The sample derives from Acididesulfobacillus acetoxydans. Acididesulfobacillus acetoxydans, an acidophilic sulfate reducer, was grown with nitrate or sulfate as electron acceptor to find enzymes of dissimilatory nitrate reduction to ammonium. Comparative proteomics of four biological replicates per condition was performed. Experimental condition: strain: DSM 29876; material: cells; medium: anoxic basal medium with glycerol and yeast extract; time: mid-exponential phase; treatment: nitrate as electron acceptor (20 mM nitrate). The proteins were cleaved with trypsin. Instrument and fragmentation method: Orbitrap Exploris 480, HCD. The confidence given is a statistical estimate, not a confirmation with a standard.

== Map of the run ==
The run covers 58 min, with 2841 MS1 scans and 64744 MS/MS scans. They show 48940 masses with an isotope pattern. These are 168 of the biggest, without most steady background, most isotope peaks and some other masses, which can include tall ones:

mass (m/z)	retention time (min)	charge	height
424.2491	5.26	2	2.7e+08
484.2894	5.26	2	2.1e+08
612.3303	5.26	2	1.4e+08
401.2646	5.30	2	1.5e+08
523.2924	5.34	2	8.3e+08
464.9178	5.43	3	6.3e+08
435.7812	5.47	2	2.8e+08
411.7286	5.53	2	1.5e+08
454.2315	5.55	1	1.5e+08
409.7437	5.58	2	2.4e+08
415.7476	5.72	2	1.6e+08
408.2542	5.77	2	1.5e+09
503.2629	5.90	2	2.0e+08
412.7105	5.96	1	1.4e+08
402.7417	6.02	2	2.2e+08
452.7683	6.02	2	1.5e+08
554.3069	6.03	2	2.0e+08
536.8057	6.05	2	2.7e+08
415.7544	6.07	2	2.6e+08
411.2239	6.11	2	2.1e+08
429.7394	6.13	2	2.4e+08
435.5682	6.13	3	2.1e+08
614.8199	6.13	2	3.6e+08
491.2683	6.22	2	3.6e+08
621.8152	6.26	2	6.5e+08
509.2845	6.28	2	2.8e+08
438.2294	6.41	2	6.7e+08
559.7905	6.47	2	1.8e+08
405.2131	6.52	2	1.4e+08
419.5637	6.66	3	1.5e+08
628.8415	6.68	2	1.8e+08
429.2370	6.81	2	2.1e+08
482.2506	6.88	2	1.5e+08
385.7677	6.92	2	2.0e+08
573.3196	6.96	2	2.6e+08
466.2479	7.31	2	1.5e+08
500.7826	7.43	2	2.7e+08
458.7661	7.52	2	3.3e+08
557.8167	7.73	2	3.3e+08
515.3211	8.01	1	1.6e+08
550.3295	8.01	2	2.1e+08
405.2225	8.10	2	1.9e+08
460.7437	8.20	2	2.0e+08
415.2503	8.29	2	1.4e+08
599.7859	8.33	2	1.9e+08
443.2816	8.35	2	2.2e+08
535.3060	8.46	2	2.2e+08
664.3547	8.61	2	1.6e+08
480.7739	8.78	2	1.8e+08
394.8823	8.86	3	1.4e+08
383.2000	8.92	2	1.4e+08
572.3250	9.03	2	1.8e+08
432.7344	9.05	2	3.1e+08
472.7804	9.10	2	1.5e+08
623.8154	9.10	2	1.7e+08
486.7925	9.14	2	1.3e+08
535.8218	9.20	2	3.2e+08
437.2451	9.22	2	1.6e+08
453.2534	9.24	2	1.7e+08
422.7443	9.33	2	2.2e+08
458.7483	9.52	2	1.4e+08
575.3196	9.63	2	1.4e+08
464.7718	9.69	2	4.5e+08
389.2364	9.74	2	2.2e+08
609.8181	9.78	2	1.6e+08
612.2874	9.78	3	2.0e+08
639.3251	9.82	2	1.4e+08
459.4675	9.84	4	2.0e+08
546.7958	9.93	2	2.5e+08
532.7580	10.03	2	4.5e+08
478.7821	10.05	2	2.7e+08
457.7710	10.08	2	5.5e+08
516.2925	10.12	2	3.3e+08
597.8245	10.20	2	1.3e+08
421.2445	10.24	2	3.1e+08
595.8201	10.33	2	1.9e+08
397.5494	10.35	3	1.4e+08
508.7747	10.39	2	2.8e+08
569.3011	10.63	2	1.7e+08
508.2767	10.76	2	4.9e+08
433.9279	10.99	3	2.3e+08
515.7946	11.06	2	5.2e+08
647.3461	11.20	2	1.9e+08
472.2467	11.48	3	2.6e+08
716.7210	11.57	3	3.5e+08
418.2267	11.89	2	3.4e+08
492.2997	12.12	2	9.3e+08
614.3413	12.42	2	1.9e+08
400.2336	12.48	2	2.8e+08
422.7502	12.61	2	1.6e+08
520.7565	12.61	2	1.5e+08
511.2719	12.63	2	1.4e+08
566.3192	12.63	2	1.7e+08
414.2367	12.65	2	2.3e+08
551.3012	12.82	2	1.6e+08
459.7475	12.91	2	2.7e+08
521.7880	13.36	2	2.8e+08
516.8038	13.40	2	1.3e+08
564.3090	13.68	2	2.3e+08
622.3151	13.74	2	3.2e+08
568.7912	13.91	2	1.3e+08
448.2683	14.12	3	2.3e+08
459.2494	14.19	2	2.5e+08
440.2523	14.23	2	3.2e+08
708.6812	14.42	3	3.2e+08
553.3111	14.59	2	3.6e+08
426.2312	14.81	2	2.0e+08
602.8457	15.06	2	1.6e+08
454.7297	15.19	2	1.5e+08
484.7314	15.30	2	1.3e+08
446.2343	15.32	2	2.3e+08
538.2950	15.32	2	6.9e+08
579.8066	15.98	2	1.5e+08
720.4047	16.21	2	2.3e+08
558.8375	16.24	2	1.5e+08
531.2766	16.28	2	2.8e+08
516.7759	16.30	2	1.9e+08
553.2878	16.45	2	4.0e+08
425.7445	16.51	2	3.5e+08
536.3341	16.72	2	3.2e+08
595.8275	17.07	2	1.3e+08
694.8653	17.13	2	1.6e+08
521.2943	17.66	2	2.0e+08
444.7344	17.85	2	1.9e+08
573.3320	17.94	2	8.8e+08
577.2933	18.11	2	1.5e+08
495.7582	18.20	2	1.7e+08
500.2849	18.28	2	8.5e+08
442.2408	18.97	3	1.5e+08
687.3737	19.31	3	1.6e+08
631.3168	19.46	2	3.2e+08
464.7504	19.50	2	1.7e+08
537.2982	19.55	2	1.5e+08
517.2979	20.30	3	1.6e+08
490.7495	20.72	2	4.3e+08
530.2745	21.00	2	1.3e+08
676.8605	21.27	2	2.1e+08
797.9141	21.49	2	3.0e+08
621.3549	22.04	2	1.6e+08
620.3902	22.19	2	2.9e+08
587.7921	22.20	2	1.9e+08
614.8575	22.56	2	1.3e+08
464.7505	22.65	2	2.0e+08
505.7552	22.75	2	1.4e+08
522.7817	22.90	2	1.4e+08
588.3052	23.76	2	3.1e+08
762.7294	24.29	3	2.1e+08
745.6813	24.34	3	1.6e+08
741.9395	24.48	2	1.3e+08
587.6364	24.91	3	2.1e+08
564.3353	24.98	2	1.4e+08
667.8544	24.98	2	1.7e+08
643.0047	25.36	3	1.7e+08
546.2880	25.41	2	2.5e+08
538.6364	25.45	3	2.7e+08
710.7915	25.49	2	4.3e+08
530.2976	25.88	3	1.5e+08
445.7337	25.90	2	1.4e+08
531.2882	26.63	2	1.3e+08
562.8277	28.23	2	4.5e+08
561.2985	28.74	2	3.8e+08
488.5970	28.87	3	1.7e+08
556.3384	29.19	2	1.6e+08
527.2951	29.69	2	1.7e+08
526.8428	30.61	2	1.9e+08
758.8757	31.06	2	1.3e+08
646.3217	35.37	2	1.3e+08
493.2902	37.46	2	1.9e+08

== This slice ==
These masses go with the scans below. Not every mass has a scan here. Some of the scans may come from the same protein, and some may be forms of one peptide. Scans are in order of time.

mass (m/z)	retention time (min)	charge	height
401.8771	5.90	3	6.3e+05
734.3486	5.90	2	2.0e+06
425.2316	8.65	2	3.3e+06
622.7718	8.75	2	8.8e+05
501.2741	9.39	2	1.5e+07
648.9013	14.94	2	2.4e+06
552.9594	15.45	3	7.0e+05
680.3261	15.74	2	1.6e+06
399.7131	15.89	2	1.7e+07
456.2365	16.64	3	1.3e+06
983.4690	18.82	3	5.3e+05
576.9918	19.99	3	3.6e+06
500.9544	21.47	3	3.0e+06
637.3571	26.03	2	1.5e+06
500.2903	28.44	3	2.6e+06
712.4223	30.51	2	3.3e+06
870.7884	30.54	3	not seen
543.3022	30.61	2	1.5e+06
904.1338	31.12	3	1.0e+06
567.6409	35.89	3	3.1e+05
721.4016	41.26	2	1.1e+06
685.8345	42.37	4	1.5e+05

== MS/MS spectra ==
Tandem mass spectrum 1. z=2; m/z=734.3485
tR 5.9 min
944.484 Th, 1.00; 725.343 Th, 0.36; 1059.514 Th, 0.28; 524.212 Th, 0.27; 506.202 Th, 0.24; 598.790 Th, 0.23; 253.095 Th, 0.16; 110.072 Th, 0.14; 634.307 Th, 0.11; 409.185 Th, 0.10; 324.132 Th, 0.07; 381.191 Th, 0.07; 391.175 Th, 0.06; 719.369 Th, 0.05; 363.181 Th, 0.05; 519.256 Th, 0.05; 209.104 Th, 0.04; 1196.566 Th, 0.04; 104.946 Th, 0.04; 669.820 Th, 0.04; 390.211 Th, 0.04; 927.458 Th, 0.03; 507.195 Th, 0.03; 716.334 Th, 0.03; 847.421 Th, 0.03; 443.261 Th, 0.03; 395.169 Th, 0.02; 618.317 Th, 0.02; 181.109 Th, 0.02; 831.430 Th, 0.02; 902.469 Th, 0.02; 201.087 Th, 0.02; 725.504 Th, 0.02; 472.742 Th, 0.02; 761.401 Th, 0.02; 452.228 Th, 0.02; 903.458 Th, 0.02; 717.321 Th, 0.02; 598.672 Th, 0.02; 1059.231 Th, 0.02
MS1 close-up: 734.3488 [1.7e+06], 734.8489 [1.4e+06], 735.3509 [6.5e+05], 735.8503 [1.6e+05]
Assigned peaks: immonium H 110.072 | int AH-CO 181.109 | b2 201.087 | int AH 209.104 | int HD 253.095 | int AHD 324.132 | a4 381.191 | y3 390.211 | b4-H2O 391.175 | int AAHD 395.169 | b4 409.185 | y8++ 472.742 | b5-H2O 506.202 | y4 519.256 | b5 524.212 | y10++ 598.790 | y5 618.317 | y11++ 634.307 | y12++ 669.820 | y6 719.369 | precursor-H2O++ 725.343 | y7 847.421 | y8-NH3 927.458 | y8 944.484 | y9 1059.514 | y10 1196.566
Call: EAAHDPQTVENTR
Posterior probability: 0.99
Not ruled out: none
Protein: Alcohol dehydrogenase (DEACI_1273, A0A8S0X475)

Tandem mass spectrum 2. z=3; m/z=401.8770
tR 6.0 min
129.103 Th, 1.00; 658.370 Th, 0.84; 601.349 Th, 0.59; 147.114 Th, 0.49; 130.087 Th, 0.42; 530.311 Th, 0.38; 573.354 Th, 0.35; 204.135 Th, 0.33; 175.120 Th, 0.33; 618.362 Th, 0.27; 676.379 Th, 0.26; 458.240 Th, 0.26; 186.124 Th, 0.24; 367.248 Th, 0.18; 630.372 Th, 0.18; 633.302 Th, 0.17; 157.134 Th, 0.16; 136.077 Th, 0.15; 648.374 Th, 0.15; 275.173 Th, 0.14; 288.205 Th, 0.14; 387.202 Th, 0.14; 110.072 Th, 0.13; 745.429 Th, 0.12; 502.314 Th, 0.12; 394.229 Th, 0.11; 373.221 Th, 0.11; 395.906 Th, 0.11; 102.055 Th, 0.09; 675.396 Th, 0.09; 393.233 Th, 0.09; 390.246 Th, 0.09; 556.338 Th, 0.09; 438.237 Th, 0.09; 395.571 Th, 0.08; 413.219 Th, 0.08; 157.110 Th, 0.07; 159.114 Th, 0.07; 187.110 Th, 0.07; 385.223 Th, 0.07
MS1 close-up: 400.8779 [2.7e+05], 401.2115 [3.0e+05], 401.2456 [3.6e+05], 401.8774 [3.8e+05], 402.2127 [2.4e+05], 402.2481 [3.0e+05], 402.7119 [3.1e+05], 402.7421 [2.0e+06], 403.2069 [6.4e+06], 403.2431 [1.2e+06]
Assigned peaks: immonium E 102.055 | immonium H 110.072 | y1-H2O 129.103 | y1-NH3 130.087 | immonium Y 136.077 | y1 147.114 | b3 387.202 | y3 413.219 | b4 458.240 | y5 633.302
Call: RTEALGYHEK
Posterior probability: 0.99
Not ruled out: none
Protein: TPR repeat region circular profile (DEACI_1893, A0A8S0W7X2)
Probable co-eluting peptide: RPIYAGK (2+, m/z 402.74): y2 204.135 | y3 275.173 | b3 367.248 | y4 438.237 | b4 530.311 | b5 601.349 | y6 648.374 | b6 658.370

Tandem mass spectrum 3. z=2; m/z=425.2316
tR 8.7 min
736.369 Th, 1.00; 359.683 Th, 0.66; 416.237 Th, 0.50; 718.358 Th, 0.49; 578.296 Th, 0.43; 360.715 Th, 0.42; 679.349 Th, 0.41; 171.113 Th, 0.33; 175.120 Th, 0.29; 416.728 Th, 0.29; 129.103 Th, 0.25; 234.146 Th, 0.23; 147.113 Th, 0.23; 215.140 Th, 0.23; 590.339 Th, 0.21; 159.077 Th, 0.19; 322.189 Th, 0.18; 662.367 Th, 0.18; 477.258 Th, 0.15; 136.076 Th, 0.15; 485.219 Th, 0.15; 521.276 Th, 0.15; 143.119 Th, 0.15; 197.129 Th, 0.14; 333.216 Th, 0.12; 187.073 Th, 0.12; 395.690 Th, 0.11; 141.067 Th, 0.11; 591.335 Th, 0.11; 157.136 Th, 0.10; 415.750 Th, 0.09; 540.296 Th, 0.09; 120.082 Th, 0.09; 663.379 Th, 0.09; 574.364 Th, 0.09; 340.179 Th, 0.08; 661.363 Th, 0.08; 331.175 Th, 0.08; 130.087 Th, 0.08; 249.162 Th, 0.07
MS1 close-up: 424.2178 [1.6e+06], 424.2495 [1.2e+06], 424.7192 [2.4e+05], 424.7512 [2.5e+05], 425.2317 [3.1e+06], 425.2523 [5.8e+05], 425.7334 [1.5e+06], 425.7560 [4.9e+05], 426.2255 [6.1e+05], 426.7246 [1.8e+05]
Assigned peaks: y1-H2O 129.103 | y1-NH3 130.087 | int GT-H2O 141.067 | a2 143.119 | y1 147.113 | int GT 159.077 | b2 171.113 | y2 234.146 | y7-H2O++ 331.175 | y3 333.216 | y7++ 340.179 | y8-H2O++ 359.683 | y5 521.276 | y6 578.296 | y7 679.349 | y8-H2O 718.358 | y8 736.369
Call: LGTGGMVSK
Posterior probability: 0.99
Not ruled out: none
Protein: Glutamate 5-kinase (proB, A0A8S0WYT8)

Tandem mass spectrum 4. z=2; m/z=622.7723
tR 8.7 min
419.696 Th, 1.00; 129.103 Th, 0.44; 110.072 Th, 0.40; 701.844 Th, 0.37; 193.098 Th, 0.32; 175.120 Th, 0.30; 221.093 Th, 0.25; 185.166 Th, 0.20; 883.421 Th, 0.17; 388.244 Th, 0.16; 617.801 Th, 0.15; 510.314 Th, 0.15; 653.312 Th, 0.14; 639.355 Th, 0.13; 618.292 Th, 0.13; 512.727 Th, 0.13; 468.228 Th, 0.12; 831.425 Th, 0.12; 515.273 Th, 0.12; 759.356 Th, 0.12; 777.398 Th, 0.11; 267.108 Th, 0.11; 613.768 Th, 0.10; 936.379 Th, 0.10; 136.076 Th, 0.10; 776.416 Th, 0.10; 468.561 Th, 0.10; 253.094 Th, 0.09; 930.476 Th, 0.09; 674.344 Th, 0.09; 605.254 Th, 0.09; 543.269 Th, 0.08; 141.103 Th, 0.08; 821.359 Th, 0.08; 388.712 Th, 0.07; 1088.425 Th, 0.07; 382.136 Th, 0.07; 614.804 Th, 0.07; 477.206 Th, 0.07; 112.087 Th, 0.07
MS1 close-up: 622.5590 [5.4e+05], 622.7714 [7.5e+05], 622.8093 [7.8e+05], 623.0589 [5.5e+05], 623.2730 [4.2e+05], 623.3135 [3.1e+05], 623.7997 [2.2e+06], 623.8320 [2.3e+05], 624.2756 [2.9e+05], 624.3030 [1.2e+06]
Assigned peaks: immonium R-NH3 112.087 | immonium Y 136.076 | y1 175.120 | a2 193.098 | b2 221.093 | y3 388.244 | y7++ 419.696 | y8++ 477.206 | y9++ 512.727 | precursor-H2O++ 613.768 | y5 618.292 | y7-NH3 821.359 | y8-NH3 936.379
Call: GYADGYDDGRR
Posterior probability: 0.99
Not ruled out: none
Protein: Flagellar assembly protein FliH/Type III secretion system HrpE (DEACI_0268, A0A8S0XCZ6)

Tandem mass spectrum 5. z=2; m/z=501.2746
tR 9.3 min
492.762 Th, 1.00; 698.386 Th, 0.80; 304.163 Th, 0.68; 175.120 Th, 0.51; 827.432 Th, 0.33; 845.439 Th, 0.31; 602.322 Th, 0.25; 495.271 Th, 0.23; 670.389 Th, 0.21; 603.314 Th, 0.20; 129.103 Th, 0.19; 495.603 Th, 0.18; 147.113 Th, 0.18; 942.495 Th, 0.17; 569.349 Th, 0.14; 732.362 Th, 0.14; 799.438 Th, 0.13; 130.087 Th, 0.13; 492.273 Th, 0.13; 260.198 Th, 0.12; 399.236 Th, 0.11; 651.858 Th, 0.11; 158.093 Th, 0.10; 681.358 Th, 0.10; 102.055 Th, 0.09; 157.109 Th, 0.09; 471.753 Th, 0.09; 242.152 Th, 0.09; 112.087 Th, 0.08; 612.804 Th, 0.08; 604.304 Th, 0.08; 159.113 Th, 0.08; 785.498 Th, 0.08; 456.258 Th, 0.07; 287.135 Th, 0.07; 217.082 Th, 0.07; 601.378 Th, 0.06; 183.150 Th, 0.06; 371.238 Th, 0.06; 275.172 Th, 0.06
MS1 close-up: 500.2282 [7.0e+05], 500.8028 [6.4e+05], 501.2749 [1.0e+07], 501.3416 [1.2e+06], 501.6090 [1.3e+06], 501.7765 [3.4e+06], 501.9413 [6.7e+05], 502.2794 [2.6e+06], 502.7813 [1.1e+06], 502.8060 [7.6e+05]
Assigned peaks: immonium E 102.055 | immonium R-NH3 112.087 | y1-H2O 157.109 | y1-NH3 158.093 | y1 175.120 | y2-NH3 287.135 | y2 304.163 | a3 371.238 | b3 399.236 | b4 456.258 | precursor-H2O++ 492.273 | precursor-NH3++ 492.762 | b5 569.349 | y5 603.314 | a6 670.389 | b6-NH3 681.358 | b6 698.386 | y6 732.362 | a7 799.438 | b7 827.432 | y7 845.439
Call: RLEGLEER
Posterior probability: 0.99
Not ruled out: none
Protein: PUA domain protein (DEACI_1932, A0A8S0W341)

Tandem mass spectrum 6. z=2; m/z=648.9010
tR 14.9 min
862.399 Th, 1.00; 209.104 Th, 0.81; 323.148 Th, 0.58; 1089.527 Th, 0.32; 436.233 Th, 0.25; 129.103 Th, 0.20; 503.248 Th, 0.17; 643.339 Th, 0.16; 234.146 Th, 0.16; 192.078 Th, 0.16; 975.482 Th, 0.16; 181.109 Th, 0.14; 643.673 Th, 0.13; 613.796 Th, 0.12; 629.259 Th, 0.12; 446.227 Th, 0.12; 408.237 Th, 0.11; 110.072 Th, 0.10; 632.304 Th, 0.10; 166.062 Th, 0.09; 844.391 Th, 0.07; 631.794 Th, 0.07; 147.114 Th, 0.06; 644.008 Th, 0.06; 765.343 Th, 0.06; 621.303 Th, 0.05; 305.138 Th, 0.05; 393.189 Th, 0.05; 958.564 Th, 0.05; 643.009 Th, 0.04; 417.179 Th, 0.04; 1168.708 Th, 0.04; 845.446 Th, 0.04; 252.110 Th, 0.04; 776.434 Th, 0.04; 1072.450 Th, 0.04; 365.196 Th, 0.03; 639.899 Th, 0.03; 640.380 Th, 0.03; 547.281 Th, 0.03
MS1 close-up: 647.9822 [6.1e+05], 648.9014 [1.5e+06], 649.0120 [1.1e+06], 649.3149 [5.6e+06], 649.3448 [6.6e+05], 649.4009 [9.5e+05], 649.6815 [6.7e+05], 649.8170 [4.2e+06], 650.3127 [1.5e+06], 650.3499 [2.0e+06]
Assigned peaks: y1-H2O 129.103 | y1 147.114 | y7-NH3++ 365.196 | precursor-H2O++ 639.899 | precursor-NH3++ 640.380 | y9 958.564 | y11 1168.708
Call: KPLLVTDQGVVK
Posterior probability: 0.90
Not ruled out: none
Protein: Alcohol dehydrogenase (DEACI_1273, A0A8S0X475)
Probable co-eluting peptide: AHNIPDFGPDSK (2+, m/z 649.31): b2 209.104 | y2 234.146 | b3 323.148 | b4 436.233 | y4 446.227 | y5 503.248 | y7 765.343 | y8 862.399 | y9 975.482 | y10 1089.527

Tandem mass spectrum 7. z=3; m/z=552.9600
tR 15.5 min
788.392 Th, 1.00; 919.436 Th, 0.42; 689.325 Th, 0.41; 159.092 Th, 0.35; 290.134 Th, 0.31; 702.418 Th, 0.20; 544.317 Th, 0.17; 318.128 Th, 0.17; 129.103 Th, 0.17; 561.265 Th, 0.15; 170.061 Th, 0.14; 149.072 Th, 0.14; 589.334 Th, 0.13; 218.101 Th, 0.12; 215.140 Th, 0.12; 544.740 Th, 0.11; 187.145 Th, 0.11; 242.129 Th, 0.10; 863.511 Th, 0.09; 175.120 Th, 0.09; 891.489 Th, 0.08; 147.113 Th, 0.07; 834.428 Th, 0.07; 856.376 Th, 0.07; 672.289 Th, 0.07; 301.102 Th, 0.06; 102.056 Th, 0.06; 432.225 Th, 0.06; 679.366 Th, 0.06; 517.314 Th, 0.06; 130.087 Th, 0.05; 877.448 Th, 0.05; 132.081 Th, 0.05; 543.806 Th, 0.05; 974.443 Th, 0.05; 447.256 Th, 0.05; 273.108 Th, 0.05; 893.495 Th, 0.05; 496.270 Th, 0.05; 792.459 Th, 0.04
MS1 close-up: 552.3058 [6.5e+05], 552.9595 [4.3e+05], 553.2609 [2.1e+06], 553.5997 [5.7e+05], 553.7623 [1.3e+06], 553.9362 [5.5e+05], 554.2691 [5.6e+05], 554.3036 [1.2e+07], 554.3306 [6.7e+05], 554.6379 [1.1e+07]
Assigned peaks: a1 102.056 | y1-H2O 129.103 | y1-NH3 130.087 | y1 147.113 | y5 589.334 | y6 702.418 | b9 856.376
Call: EKGGGPSENVLNNTLK
Posterior probability: 0.90
Not ruled out: none
Protein: CRISPR-associated protein TM1802 (DEACI_0127, A0A8S0Y048)

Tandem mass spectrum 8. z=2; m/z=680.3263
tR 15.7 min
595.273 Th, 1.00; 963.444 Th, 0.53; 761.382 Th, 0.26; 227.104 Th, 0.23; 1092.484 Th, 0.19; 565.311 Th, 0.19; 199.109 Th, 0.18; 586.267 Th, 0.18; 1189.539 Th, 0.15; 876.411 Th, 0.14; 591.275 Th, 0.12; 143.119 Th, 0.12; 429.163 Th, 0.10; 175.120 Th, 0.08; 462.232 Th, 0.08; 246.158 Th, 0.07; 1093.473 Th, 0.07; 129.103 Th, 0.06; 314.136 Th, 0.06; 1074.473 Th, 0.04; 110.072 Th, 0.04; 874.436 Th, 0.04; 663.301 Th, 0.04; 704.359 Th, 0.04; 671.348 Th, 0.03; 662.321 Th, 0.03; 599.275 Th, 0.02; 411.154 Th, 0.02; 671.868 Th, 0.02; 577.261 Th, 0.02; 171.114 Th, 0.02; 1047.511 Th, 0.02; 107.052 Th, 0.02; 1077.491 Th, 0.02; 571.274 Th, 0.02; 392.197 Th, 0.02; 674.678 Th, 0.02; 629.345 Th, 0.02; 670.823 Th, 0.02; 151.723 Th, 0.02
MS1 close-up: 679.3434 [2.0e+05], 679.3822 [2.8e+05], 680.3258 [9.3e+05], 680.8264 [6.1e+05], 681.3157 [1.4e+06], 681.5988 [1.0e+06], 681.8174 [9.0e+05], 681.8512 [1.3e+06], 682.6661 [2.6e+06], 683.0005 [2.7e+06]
Assigned peaks: a2 143.119 | b2 171.114 | y1 175.120 | int PE-CO 199.109 | int PE 227.104 | y2 246.158 | int PES 314.136 | int PESD 429.163 | y4 462.232 | a6 571.274 | y11-H2O++ 586.267 | y5 591.275 | y11++ 595.273 | b6 599.275 | y6 704.359 | y7 761.382 | y8 876.411 | y9 963.444 | y10-H2O 1074.473 | y10 1092.484 | y11 1189.539
Call: GLPESDGIESEAR
Posterior probability: 0.99
Not ruled out: none
Protein: Flagellar assembly protein FliH/Type III secretion system HrpE (DEACI_0268, A0A8S0XCZ6)

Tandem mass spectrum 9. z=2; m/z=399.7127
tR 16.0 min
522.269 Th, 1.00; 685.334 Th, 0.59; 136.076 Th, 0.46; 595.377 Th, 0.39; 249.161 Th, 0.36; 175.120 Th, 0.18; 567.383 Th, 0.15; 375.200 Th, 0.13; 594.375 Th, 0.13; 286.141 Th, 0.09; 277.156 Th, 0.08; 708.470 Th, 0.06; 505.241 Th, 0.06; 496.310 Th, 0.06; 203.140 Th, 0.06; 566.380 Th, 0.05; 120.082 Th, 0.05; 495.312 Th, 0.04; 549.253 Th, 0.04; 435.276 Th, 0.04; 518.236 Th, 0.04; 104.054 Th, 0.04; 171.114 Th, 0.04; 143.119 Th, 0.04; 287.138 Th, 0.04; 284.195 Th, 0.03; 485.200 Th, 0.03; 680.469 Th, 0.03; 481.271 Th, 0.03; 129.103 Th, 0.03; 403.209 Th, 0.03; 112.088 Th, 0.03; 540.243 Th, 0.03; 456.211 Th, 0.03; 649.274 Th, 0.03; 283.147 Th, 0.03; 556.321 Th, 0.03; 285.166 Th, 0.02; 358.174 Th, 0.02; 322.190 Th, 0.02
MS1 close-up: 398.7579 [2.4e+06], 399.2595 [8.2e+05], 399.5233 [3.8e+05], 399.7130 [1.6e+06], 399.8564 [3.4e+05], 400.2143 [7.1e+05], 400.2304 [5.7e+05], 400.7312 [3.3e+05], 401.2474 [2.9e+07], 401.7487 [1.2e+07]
Assigned peaks: immonium F 120.082 | y1-H2O 129.103 | immonium Y 136.076 | a2 249.161 | b2 277.156 | y4-NH3 358.174 | y4 375.200 | y5-NH3 505.241 | y5 522.269 | y6 685.334
Call: LYFGGNK
Posterior probability: 0.85
Not ruled out: other - 0.15
Protein: 23S rRNA (Uracil(1939)-C(5))-methyltransferase RlmD (DEACI_2851, A0A8S0X6B6)

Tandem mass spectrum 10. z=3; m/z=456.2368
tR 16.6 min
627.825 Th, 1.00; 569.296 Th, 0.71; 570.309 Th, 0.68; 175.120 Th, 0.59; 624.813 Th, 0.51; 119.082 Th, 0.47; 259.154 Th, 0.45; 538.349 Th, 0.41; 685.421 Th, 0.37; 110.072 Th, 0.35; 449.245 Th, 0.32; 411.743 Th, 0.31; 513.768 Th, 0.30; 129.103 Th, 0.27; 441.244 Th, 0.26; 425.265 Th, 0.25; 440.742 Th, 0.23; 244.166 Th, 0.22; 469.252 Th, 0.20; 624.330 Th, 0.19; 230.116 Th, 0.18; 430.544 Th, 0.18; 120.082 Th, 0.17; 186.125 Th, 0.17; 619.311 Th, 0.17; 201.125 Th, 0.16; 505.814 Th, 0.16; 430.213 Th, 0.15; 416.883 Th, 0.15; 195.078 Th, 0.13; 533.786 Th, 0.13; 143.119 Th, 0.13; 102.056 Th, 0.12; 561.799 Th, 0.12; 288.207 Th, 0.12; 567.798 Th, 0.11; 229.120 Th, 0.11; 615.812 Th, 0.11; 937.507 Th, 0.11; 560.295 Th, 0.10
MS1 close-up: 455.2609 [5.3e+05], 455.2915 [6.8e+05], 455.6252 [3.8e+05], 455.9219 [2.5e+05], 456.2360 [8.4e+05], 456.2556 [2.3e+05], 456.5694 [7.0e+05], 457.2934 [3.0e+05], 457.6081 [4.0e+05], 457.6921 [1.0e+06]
Assigned peaks: immonium E 102.056 | immonium H 110.072 | immonium F 120.082 | y1 175.120 | b2 230.116 | y2 288.207 | y6++ 411.743 | y3 425.265 | y7++ 469.252 | y8++ 533.786 | y4 538.349 | y9-H2O++ 560.295 | y9++ 569.296 | y10-H2O++ 624.330 | y10-NH3++ 624.813 | y5 685.421 | y7 937.507
Call: TQAEDHFLHLR
Posterior probability: 0.99
Not ruled out: none
Protein: ABC transporter (DEACI_1023, A0A8S0X3U3)

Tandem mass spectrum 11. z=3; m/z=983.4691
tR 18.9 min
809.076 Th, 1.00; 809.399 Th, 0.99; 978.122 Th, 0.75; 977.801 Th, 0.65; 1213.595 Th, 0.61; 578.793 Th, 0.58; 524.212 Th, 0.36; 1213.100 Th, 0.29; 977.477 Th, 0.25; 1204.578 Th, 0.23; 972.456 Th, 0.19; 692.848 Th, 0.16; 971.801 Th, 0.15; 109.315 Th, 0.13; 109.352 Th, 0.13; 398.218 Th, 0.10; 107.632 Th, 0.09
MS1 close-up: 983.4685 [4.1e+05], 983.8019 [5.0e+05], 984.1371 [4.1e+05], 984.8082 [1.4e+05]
Assigned peaks: b5 524.212 | y9++ 578.793 | y11++ 692.848 | precursor-H2O+++ 977.477 | precursor-NH3+++ 977.801 | y20-NH3++ 1204.578 | y20++ 1213.100 | y20++ M+1 1213.595
Call: EAAHDPQTVENTRDIDERGYEAIYR
Posterior probability: 0.60
Not ruled out: other - 0.40
Protein: Alcohol dehydrogenase (DEACI_1273, A0A8S0X475), if the peptide is right

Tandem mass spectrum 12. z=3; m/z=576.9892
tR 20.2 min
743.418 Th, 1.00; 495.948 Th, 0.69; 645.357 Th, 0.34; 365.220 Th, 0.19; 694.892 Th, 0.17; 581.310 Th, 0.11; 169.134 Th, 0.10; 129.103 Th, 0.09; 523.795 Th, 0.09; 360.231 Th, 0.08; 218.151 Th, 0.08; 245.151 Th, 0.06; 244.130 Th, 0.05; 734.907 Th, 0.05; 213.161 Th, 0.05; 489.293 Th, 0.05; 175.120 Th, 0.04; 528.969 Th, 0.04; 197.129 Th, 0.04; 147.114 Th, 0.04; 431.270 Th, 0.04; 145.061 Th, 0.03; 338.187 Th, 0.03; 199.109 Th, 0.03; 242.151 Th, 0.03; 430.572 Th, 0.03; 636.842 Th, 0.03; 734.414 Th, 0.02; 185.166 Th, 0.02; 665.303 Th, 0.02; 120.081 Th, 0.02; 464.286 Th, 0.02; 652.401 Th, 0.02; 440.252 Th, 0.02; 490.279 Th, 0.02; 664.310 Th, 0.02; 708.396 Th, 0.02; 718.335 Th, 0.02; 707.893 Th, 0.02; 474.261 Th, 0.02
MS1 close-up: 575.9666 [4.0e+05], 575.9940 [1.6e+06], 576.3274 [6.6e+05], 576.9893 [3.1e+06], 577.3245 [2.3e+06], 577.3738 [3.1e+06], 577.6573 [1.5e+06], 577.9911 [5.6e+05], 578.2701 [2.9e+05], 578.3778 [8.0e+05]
Assigned peaks: b2 145.061 | int VP-CO 169.134 | y1 175.120 | int VL-CO 185.166 | int VP 197.129 | int VL 213.161 | b3 244.130 | y4++ 245.151 | b5 440.252 | y8++ 474.261 | y4 489.293 | y13+++ 495.948 | y9++ 523.795 | y14+++ 528.969 | y10++ 581.310 | y11-NH3++ 636.842 | y11++ 645.357 | y12++ 694.892 | y6-NH3 718.335 | y13-H2O++ 734.414 | y13-NH3++ 734.907 | y13++ 743.418
Call: SGVPVKDVLVMDASRR
Posterior probability: 0.99
Not ruled out: none
Protein: Ste24 endopeptidase (DEACI_2096, A0A8S0W831)

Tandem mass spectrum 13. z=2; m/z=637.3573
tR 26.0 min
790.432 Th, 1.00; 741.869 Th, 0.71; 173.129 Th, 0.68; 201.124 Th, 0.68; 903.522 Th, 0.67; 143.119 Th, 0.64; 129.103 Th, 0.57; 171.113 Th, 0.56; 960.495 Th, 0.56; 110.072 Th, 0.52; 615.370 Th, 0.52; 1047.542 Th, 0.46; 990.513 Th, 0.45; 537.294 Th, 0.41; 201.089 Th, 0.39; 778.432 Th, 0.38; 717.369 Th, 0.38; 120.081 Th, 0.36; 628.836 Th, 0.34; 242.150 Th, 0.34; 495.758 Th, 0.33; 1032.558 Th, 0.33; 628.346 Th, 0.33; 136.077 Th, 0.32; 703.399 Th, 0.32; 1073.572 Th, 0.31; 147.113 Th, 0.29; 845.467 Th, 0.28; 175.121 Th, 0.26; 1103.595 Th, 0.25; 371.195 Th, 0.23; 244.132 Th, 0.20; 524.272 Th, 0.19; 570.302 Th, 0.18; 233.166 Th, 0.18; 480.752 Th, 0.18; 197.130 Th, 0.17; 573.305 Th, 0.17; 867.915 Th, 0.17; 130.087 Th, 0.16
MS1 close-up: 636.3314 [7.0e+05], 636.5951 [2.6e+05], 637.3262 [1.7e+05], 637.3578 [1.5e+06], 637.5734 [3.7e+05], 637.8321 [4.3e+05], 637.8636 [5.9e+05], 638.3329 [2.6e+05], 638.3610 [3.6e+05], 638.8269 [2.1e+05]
Assigned peaks: y1-H2O 129.103 | y1-NH3 130.087 | a2 143.119 | y1 147.113 | b2 171.113 | b3 242.150 | b4 371.195 | precursor-H2O++ 628.346 | precursor-NH3++ 628.836 | y6 703.399 | y7 790.432 | y8 903.522 | y9 1032.558 | y10 1103.595
Call: GLAELSSLEVQK
Posterior probability: 0.99
Not ruled out: none
Protein: Glutamate 5-kinase (proB, A0A8S0WYT8)

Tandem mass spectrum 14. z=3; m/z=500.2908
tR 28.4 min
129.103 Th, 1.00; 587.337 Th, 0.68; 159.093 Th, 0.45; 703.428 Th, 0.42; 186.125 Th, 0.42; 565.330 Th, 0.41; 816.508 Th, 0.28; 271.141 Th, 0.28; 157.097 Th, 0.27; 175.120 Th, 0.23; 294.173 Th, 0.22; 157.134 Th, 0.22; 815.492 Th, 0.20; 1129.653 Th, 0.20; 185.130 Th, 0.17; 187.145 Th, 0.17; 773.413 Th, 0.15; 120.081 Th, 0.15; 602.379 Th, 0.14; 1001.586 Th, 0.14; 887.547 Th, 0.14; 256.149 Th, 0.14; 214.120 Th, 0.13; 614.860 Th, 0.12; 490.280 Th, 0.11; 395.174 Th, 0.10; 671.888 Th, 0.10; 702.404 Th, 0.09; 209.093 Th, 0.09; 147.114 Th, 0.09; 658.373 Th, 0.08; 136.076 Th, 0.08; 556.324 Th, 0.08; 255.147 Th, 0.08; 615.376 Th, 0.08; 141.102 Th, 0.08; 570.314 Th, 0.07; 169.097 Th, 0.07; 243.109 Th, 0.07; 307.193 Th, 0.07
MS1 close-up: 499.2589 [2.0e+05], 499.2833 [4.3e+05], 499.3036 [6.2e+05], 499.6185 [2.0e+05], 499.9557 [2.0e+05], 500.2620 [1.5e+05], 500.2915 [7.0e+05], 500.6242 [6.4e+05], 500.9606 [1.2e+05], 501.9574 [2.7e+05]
Assigned peaks: a2 129.103 | b2 157.097 | int AL-CO 157.134 | immonium W 159.093 | y1 175.120 | int AL 185.130 | int VN-CO 186.125 | int VN 214.120 | int GAN 243.109 | b3 271.141 | y10-H2O++ 556.324 | y10++ 565.330 | y4 602.379 | y11++ 614.860 | y12++ 671.888 | y5 703.428 | y6 816.508 | y7 887.547 | y8 1001.586 | y10 1129.653
Call: GVNVGANALTWLKR
Posterior probability: 0.99
Not ruled out: none
Protein: CRISPR-associated protein TM1802 (DEACI_0127, A0A8S0Y048)

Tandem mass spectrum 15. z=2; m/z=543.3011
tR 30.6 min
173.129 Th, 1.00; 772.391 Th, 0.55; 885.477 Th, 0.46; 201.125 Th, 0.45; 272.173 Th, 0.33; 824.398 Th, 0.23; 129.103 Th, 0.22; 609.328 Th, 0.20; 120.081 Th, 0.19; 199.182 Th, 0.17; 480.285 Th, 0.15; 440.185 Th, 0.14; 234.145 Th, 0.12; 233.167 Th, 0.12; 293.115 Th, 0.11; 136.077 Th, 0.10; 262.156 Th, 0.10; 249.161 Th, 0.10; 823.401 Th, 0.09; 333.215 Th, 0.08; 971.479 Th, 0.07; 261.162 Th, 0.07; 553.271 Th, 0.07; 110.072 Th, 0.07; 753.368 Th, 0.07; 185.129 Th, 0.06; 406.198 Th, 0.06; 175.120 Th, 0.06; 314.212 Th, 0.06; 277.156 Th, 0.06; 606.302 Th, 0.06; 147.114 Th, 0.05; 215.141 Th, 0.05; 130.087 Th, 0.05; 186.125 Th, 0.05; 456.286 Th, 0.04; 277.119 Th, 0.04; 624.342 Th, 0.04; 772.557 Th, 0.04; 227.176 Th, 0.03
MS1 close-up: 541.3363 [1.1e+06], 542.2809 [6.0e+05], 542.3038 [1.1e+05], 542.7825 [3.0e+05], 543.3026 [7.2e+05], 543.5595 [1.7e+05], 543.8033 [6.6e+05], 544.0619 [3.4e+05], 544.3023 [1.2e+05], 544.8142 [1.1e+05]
Assigned peaks: immonium F 120.081 | y1-H2O 129.103 | y1-NH3 130.087 | immonium Y 136.077 | y1 147.114 | a2 173.129 | int LL-CO 199.182 | b2 201.125 | int LL 227.176 | y2 234.145 | int LY-CO 249.161 | int EF 277.119 | int LY 277.156 | int YE 293.115 | b3 314.212 | y3 333.215 | int LYE 406.198 | int YEF 440.185 | y4 480.285 | int LYEF 553.271 | y5 609.328 | y6 772.391 | y7 885.477
Call: SLLYEFVSK
Posterior probability: 0.99
Not ruled out: none
Protein: CRISPR-associated protein TM1802 (DEACI_0127, A0A8S0Y048)

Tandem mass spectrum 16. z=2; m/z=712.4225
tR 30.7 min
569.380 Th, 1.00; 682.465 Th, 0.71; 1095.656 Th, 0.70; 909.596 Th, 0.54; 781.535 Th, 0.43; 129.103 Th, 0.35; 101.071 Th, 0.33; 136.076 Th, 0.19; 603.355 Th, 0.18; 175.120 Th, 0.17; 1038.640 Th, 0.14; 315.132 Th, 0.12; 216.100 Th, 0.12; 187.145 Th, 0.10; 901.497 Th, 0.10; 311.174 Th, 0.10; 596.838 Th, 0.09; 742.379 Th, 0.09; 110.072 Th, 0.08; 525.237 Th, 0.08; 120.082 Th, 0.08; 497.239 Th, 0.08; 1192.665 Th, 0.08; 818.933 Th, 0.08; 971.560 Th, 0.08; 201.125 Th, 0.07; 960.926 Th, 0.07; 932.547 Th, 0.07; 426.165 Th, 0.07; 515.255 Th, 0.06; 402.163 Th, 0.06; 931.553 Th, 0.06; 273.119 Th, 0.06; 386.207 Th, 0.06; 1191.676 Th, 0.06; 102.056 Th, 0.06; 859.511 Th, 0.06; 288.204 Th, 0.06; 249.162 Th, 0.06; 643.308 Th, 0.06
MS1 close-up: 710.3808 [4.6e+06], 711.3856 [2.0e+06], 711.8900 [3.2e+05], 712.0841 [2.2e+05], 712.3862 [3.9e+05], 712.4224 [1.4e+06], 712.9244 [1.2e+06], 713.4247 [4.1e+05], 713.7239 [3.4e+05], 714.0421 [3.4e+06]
Assigned peaks: immonium Q 101.071 | immonium E 102.056 | y1 175.120 | b2 201.125 | int SQ 216.100 | int SQG 273.119 | y2 288.204 | b3-H2O 311.174 | int QGE 315.132 | b4 386.207 | int SQGE 402.163 | b5-H2O 497.239 | b5 515.255 | y5 569.380 | y11-H2O++ 603.355 | b6 643.308 | y6 682.465 | b7 742.379 | y7 781.535 | y8 909.596 | y9 1038.640 | y10 1095.656
Call: LSQGEQVLPALLR
Posterior probability: 0.99
Not ruled out: none
Protein: ABC transporter (DEACI_1023, A0A8S0X3U3)

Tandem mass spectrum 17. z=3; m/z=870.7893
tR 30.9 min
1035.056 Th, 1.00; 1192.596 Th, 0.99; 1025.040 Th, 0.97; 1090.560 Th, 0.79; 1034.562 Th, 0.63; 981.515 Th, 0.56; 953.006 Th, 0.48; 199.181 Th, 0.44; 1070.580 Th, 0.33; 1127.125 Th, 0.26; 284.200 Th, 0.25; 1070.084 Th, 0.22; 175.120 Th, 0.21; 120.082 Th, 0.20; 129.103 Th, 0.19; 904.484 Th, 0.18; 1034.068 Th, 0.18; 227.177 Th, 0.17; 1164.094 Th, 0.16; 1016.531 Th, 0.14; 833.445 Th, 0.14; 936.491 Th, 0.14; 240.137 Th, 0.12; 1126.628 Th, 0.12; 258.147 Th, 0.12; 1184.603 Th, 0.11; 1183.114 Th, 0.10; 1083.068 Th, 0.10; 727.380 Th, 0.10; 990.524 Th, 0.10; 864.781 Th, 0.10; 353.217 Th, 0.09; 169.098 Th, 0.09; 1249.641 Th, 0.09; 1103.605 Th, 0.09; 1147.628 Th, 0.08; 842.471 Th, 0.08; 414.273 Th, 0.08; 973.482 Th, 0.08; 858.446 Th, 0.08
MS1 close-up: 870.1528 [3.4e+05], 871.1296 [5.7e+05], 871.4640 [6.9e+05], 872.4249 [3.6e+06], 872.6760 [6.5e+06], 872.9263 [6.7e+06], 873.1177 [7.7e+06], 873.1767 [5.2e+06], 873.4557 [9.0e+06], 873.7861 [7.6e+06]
Assigned peaks: immonium F 120.082 | y1 175.120 | a2 199.181 | b2 227.177 | b3 284.200 | y15++ 904.484 | y16++ 953.006 | y17++ 981.515 | y18-NH3++ 1016.531 | y18++ 1025.040 | y19++ 1090.560 | y20++ 1164.094 | y21++ 1192.596
Call: IIGFMSGPPNFVVSQDRLEGYKR
Posterior probability: 0.90
Not ruled out: none
Protein: HTH-type transcriptional regulator MalR (DEACI_0576, A0A8S0Y316)

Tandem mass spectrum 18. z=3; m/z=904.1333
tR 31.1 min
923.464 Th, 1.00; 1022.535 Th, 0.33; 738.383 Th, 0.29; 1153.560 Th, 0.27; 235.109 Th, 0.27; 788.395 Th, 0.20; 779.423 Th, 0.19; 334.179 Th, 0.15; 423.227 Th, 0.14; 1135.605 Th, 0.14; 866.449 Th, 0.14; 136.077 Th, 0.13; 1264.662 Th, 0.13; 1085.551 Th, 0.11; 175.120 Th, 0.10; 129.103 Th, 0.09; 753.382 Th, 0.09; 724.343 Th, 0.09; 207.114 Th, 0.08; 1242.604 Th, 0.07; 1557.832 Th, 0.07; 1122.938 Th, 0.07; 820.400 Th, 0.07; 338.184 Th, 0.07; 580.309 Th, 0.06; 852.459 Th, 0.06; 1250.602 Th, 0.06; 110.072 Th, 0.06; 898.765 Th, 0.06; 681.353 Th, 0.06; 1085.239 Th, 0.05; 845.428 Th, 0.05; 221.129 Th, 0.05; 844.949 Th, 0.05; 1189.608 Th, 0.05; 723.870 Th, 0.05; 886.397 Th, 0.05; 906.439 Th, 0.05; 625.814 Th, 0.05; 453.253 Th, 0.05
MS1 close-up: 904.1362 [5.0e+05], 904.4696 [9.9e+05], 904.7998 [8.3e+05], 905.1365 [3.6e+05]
Assigned peaks: immonium Y 136.077 | y1 175.120 | a2 207.114 | b2 235.109 | b3 334.179 | y2 338.184 | int PPVE 423.227 | y4 580.309 | b11++ 625.814 | y5 681.353 | b13++ 723.870 | b6 724.343 | y6 738.383 | y14++ 779.423 | b14++ 788.395 | b15++ 844.949 | y7 866.449 | y8-NH3 906.439 | y8 923.464 | y9 1022.535 | y10 1135.605 | b10 1153.560 | b11 1250.602 | y11 1264.662 | y14 1557.832
Call: YAVFDQVKSDPPVELVGQGTEIYR
Posterior probability: 0.99
Not ruled out: none
Protein: Alcohol dehydrogenase (DEACI_1273, A0A8S0X475)

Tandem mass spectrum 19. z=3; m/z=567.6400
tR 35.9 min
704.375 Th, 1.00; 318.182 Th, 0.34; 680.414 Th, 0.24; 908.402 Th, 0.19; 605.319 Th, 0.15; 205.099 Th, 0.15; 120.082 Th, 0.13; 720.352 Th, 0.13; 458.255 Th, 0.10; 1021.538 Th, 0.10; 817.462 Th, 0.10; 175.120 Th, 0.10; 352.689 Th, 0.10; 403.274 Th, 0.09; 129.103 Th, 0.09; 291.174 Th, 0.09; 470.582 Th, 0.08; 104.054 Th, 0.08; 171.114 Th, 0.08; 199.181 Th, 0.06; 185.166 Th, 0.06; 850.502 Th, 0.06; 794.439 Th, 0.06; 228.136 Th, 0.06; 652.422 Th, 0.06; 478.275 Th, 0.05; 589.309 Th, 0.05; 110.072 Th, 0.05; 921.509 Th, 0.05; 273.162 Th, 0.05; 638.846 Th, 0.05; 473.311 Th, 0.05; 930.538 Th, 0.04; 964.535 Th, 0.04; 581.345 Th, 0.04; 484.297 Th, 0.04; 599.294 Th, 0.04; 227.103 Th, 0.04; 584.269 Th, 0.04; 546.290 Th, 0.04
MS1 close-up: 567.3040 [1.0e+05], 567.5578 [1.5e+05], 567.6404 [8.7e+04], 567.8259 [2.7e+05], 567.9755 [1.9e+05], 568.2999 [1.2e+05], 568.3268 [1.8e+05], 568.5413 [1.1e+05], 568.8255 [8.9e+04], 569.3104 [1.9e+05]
Assigned peaks: immonium M 104.054 | immonium F 120.082 | y1 175.120 | b5++ 291.174 | y3 458.255 | b4 484.297 | b5 581.345 | y4 605.319 | a6 652.422 | b6 680.414 | y5 720.352 | b8 850.502 | y7 908.402 | b9-NH3 964.535
Call: VRVEPVLGMDFPWR
Posterior probability: 0.99
Not ruled out: none
Protein: 23S rRNA (Uracil(1939)-C(5))-methyltransferase RlmD (DEACI_2851, A0A8S0X6B6)

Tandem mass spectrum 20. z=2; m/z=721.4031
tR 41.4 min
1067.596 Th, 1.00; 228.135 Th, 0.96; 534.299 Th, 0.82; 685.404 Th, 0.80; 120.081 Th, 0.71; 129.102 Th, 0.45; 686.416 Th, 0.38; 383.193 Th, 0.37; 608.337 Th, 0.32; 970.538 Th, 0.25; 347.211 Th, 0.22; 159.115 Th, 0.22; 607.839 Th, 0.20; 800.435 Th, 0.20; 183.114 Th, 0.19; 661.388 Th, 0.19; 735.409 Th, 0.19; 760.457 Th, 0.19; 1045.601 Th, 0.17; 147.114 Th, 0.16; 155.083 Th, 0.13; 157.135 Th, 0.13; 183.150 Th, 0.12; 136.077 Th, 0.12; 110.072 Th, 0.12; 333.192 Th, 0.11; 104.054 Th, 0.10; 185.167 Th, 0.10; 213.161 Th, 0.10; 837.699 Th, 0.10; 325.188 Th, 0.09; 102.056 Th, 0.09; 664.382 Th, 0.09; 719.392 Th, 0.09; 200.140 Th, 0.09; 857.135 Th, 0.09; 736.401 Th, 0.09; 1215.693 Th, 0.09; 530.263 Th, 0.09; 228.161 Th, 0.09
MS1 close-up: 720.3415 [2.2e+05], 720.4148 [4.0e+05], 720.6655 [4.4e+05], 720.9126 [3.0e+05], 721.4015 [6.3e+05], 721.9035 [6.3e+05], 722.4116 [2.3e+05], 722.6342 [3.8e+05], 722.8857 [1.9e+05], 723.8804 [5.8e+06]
Assigned peaks: immonium F 120.081 | y1-H2O 129.102 | y1 147.114 | int PG 155.083 | a3 200.140 | b3 228.135 | y2 333.192 | int PGID 383.193 | y10++ 534.299 | y11++ 607.839 | y6 685.404 | y7 800.435 | y9 970.538 | y10 1067.596
Call: AGVFPGIDPLAAWK
Posterior probability: 0.99
Not ruled out: none
Protein: CRISPR-associated protein TM1802 (DEACI_0127, A0A8S0Y048)

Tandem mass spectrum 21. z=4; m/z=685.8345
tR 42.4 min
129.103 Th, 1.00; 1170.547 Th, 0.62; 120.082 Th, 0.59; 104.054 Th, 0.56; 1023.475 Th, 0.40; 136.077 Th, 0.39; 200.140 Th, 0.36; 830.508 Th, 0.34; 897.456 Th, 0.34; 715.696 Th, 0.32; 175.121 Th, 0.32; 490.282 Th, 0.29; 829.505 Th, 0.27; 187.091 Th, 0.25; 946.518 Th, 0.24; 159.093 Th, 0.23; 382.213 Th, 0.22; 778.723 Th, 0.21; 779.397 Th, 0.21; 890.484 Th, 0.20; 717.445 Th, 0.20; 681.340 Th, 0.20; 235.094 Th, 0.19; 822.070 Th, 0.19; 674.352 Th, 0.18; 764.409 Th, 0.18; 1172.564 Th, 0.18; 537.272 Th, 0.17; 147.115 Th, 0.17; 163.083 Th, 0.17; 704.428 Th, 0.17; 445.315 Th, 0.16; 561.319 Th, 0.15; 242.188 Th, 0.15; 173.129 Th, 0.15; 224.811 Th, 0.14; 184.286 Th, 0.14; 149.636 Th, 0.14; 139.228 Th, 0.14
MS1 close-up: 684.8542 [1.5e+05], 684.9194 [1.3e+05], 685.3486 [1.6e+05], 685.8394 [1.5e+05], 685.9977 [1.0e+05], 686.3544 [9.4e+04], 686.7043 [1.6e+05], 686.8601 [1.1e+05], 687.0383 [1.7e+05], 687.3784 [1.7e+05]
Assigned peaks: nothing assigned
Call: not identified

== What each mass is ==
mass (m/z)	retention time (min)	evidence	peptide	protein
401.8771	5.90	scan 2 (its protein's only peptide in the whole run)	RTEALGYHEK	TPR repeat region circular profile (A0A8S0W7X2) (rests on one peptide)
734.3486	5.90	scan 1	EAAHDPQTVENTR	Alcohol dehydrogenase (A0A8S0X475)
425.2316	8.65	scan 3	LGTGGMVSK	proB
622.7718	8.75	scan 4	GYADGYDDGRR	Flagellar assembly protein FliH/Type III secretion system HrpE (A0A8S0XCZ6)
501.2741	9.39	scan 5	RLEGLEER	PUA domain protein (A0A8S0W341)
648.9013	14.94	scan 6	KPLLVTDQGVVK	Alcohol dehydrogenase (A0A8S0X475)
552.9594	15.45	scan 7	EKGGGPSENVLNNTLK	CRISPR-associated protein TM1802 (A0A8S0Y048)
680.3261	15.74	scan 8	GLPESDGIESEAR	Flagellar assembly protein FliH/Type III secretion system HrpE (A0A8S0XCZ6)
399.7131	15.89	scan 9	LYFGGNK	23S rRNA (Uracil(1939)-C(5))-methyltransferase RlmD (A0A8S0X6B6)
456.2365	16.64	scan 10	TQAEDHFLHLR	ABC transporter (A0A8S0X3U3)
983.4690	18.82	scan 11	EAAHDPQTVENTRDIDERGYEAIYR (uncertain)	Alcohol dehydrogenase (A0A8S0X475), if the peptide is right
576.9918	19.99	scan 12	SGVPVKDVLVMDASRR	Ste24 endopeptidase (A0A8S0W831)
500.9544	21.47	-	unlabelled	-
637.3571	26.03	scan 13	GLAELSSLEVQK	proB
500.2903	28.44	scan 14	GVNVGANALTWLKR	CRISPR-associated protein TM1802 (A0A8S0Y048)
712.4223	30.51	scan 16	LSQGEQVLPALLR	ABC transporter (A0A8S0X3U3)
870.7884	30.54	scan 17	IIGFMSGPPNFVVSQDRLEGYKR	HTH-type transcriptional regulator MalR (A0A8S0Y316)
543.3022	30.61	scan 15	SLLYEFVSK	CRISPR-associated protein TM1802 (A0A8S0Y048)
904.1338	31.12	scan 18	YAVFDQVKSDPPVELVGQGTEIYR	Alcohol dehydrogenase (A0A8S0X475)
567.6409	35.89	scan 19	VRVEPVLGMDFPWR	23S rRNA (Uracil(1939)-C(5))-methyltransferase RlmD (A0A8S0X6B6)
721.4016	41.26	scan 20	AGVFPGIDPLAAWK	CRISPR-associated protein TM1802 (A0A8S0Y048)
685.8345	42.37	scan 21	unlabelled	-

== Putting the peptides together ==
- Scans 1, 6 and 18: 3 peptides of Alcohol dehydrogenase (DEACI_1273, A0A8S0X475). These scans cover residues 39-50, 68-91 and 364-376 of its 392 residues. Scan 11 may belong here too.
- Scans 3 and 13: 2 peptides of Glutamate 5-kinase (proB, A0A8S0WYT8). These scans cover residues 209-217 and 328-339 of its 381 residues.
- Scans 4 and 8: 2 peptides of Flagellar assembly protein FliH/Type III secretion system HrpE (DEACI_0268, A0A8S0XCZ6). These scans cover residues 46-58 and 114-124 of its 290 residues.
- Scans 7, 14, 15 and 20: 4 peptides of CRISPR-associated protein TM1802 (DEACI_0127, A0A8S0Y048). These scans cover residues 118-133, 267-280, 506-514 and 593-606 of its 687 residues.
- Scans 9 and 19: 2 peptides of 23S rRNA (Uracil(1939)-C(5))-methyltransferase RlmD (DEACI_2851, A0A8S0X6B6). These scans cover residues 5-11 and 302-315 of its 638 residues.
- Scans 10 and 16: 2 peptides of ABC transporter (DEACI_1023, A0A8S0X3U3). These scans cover residues 266-289 of its 327 residues.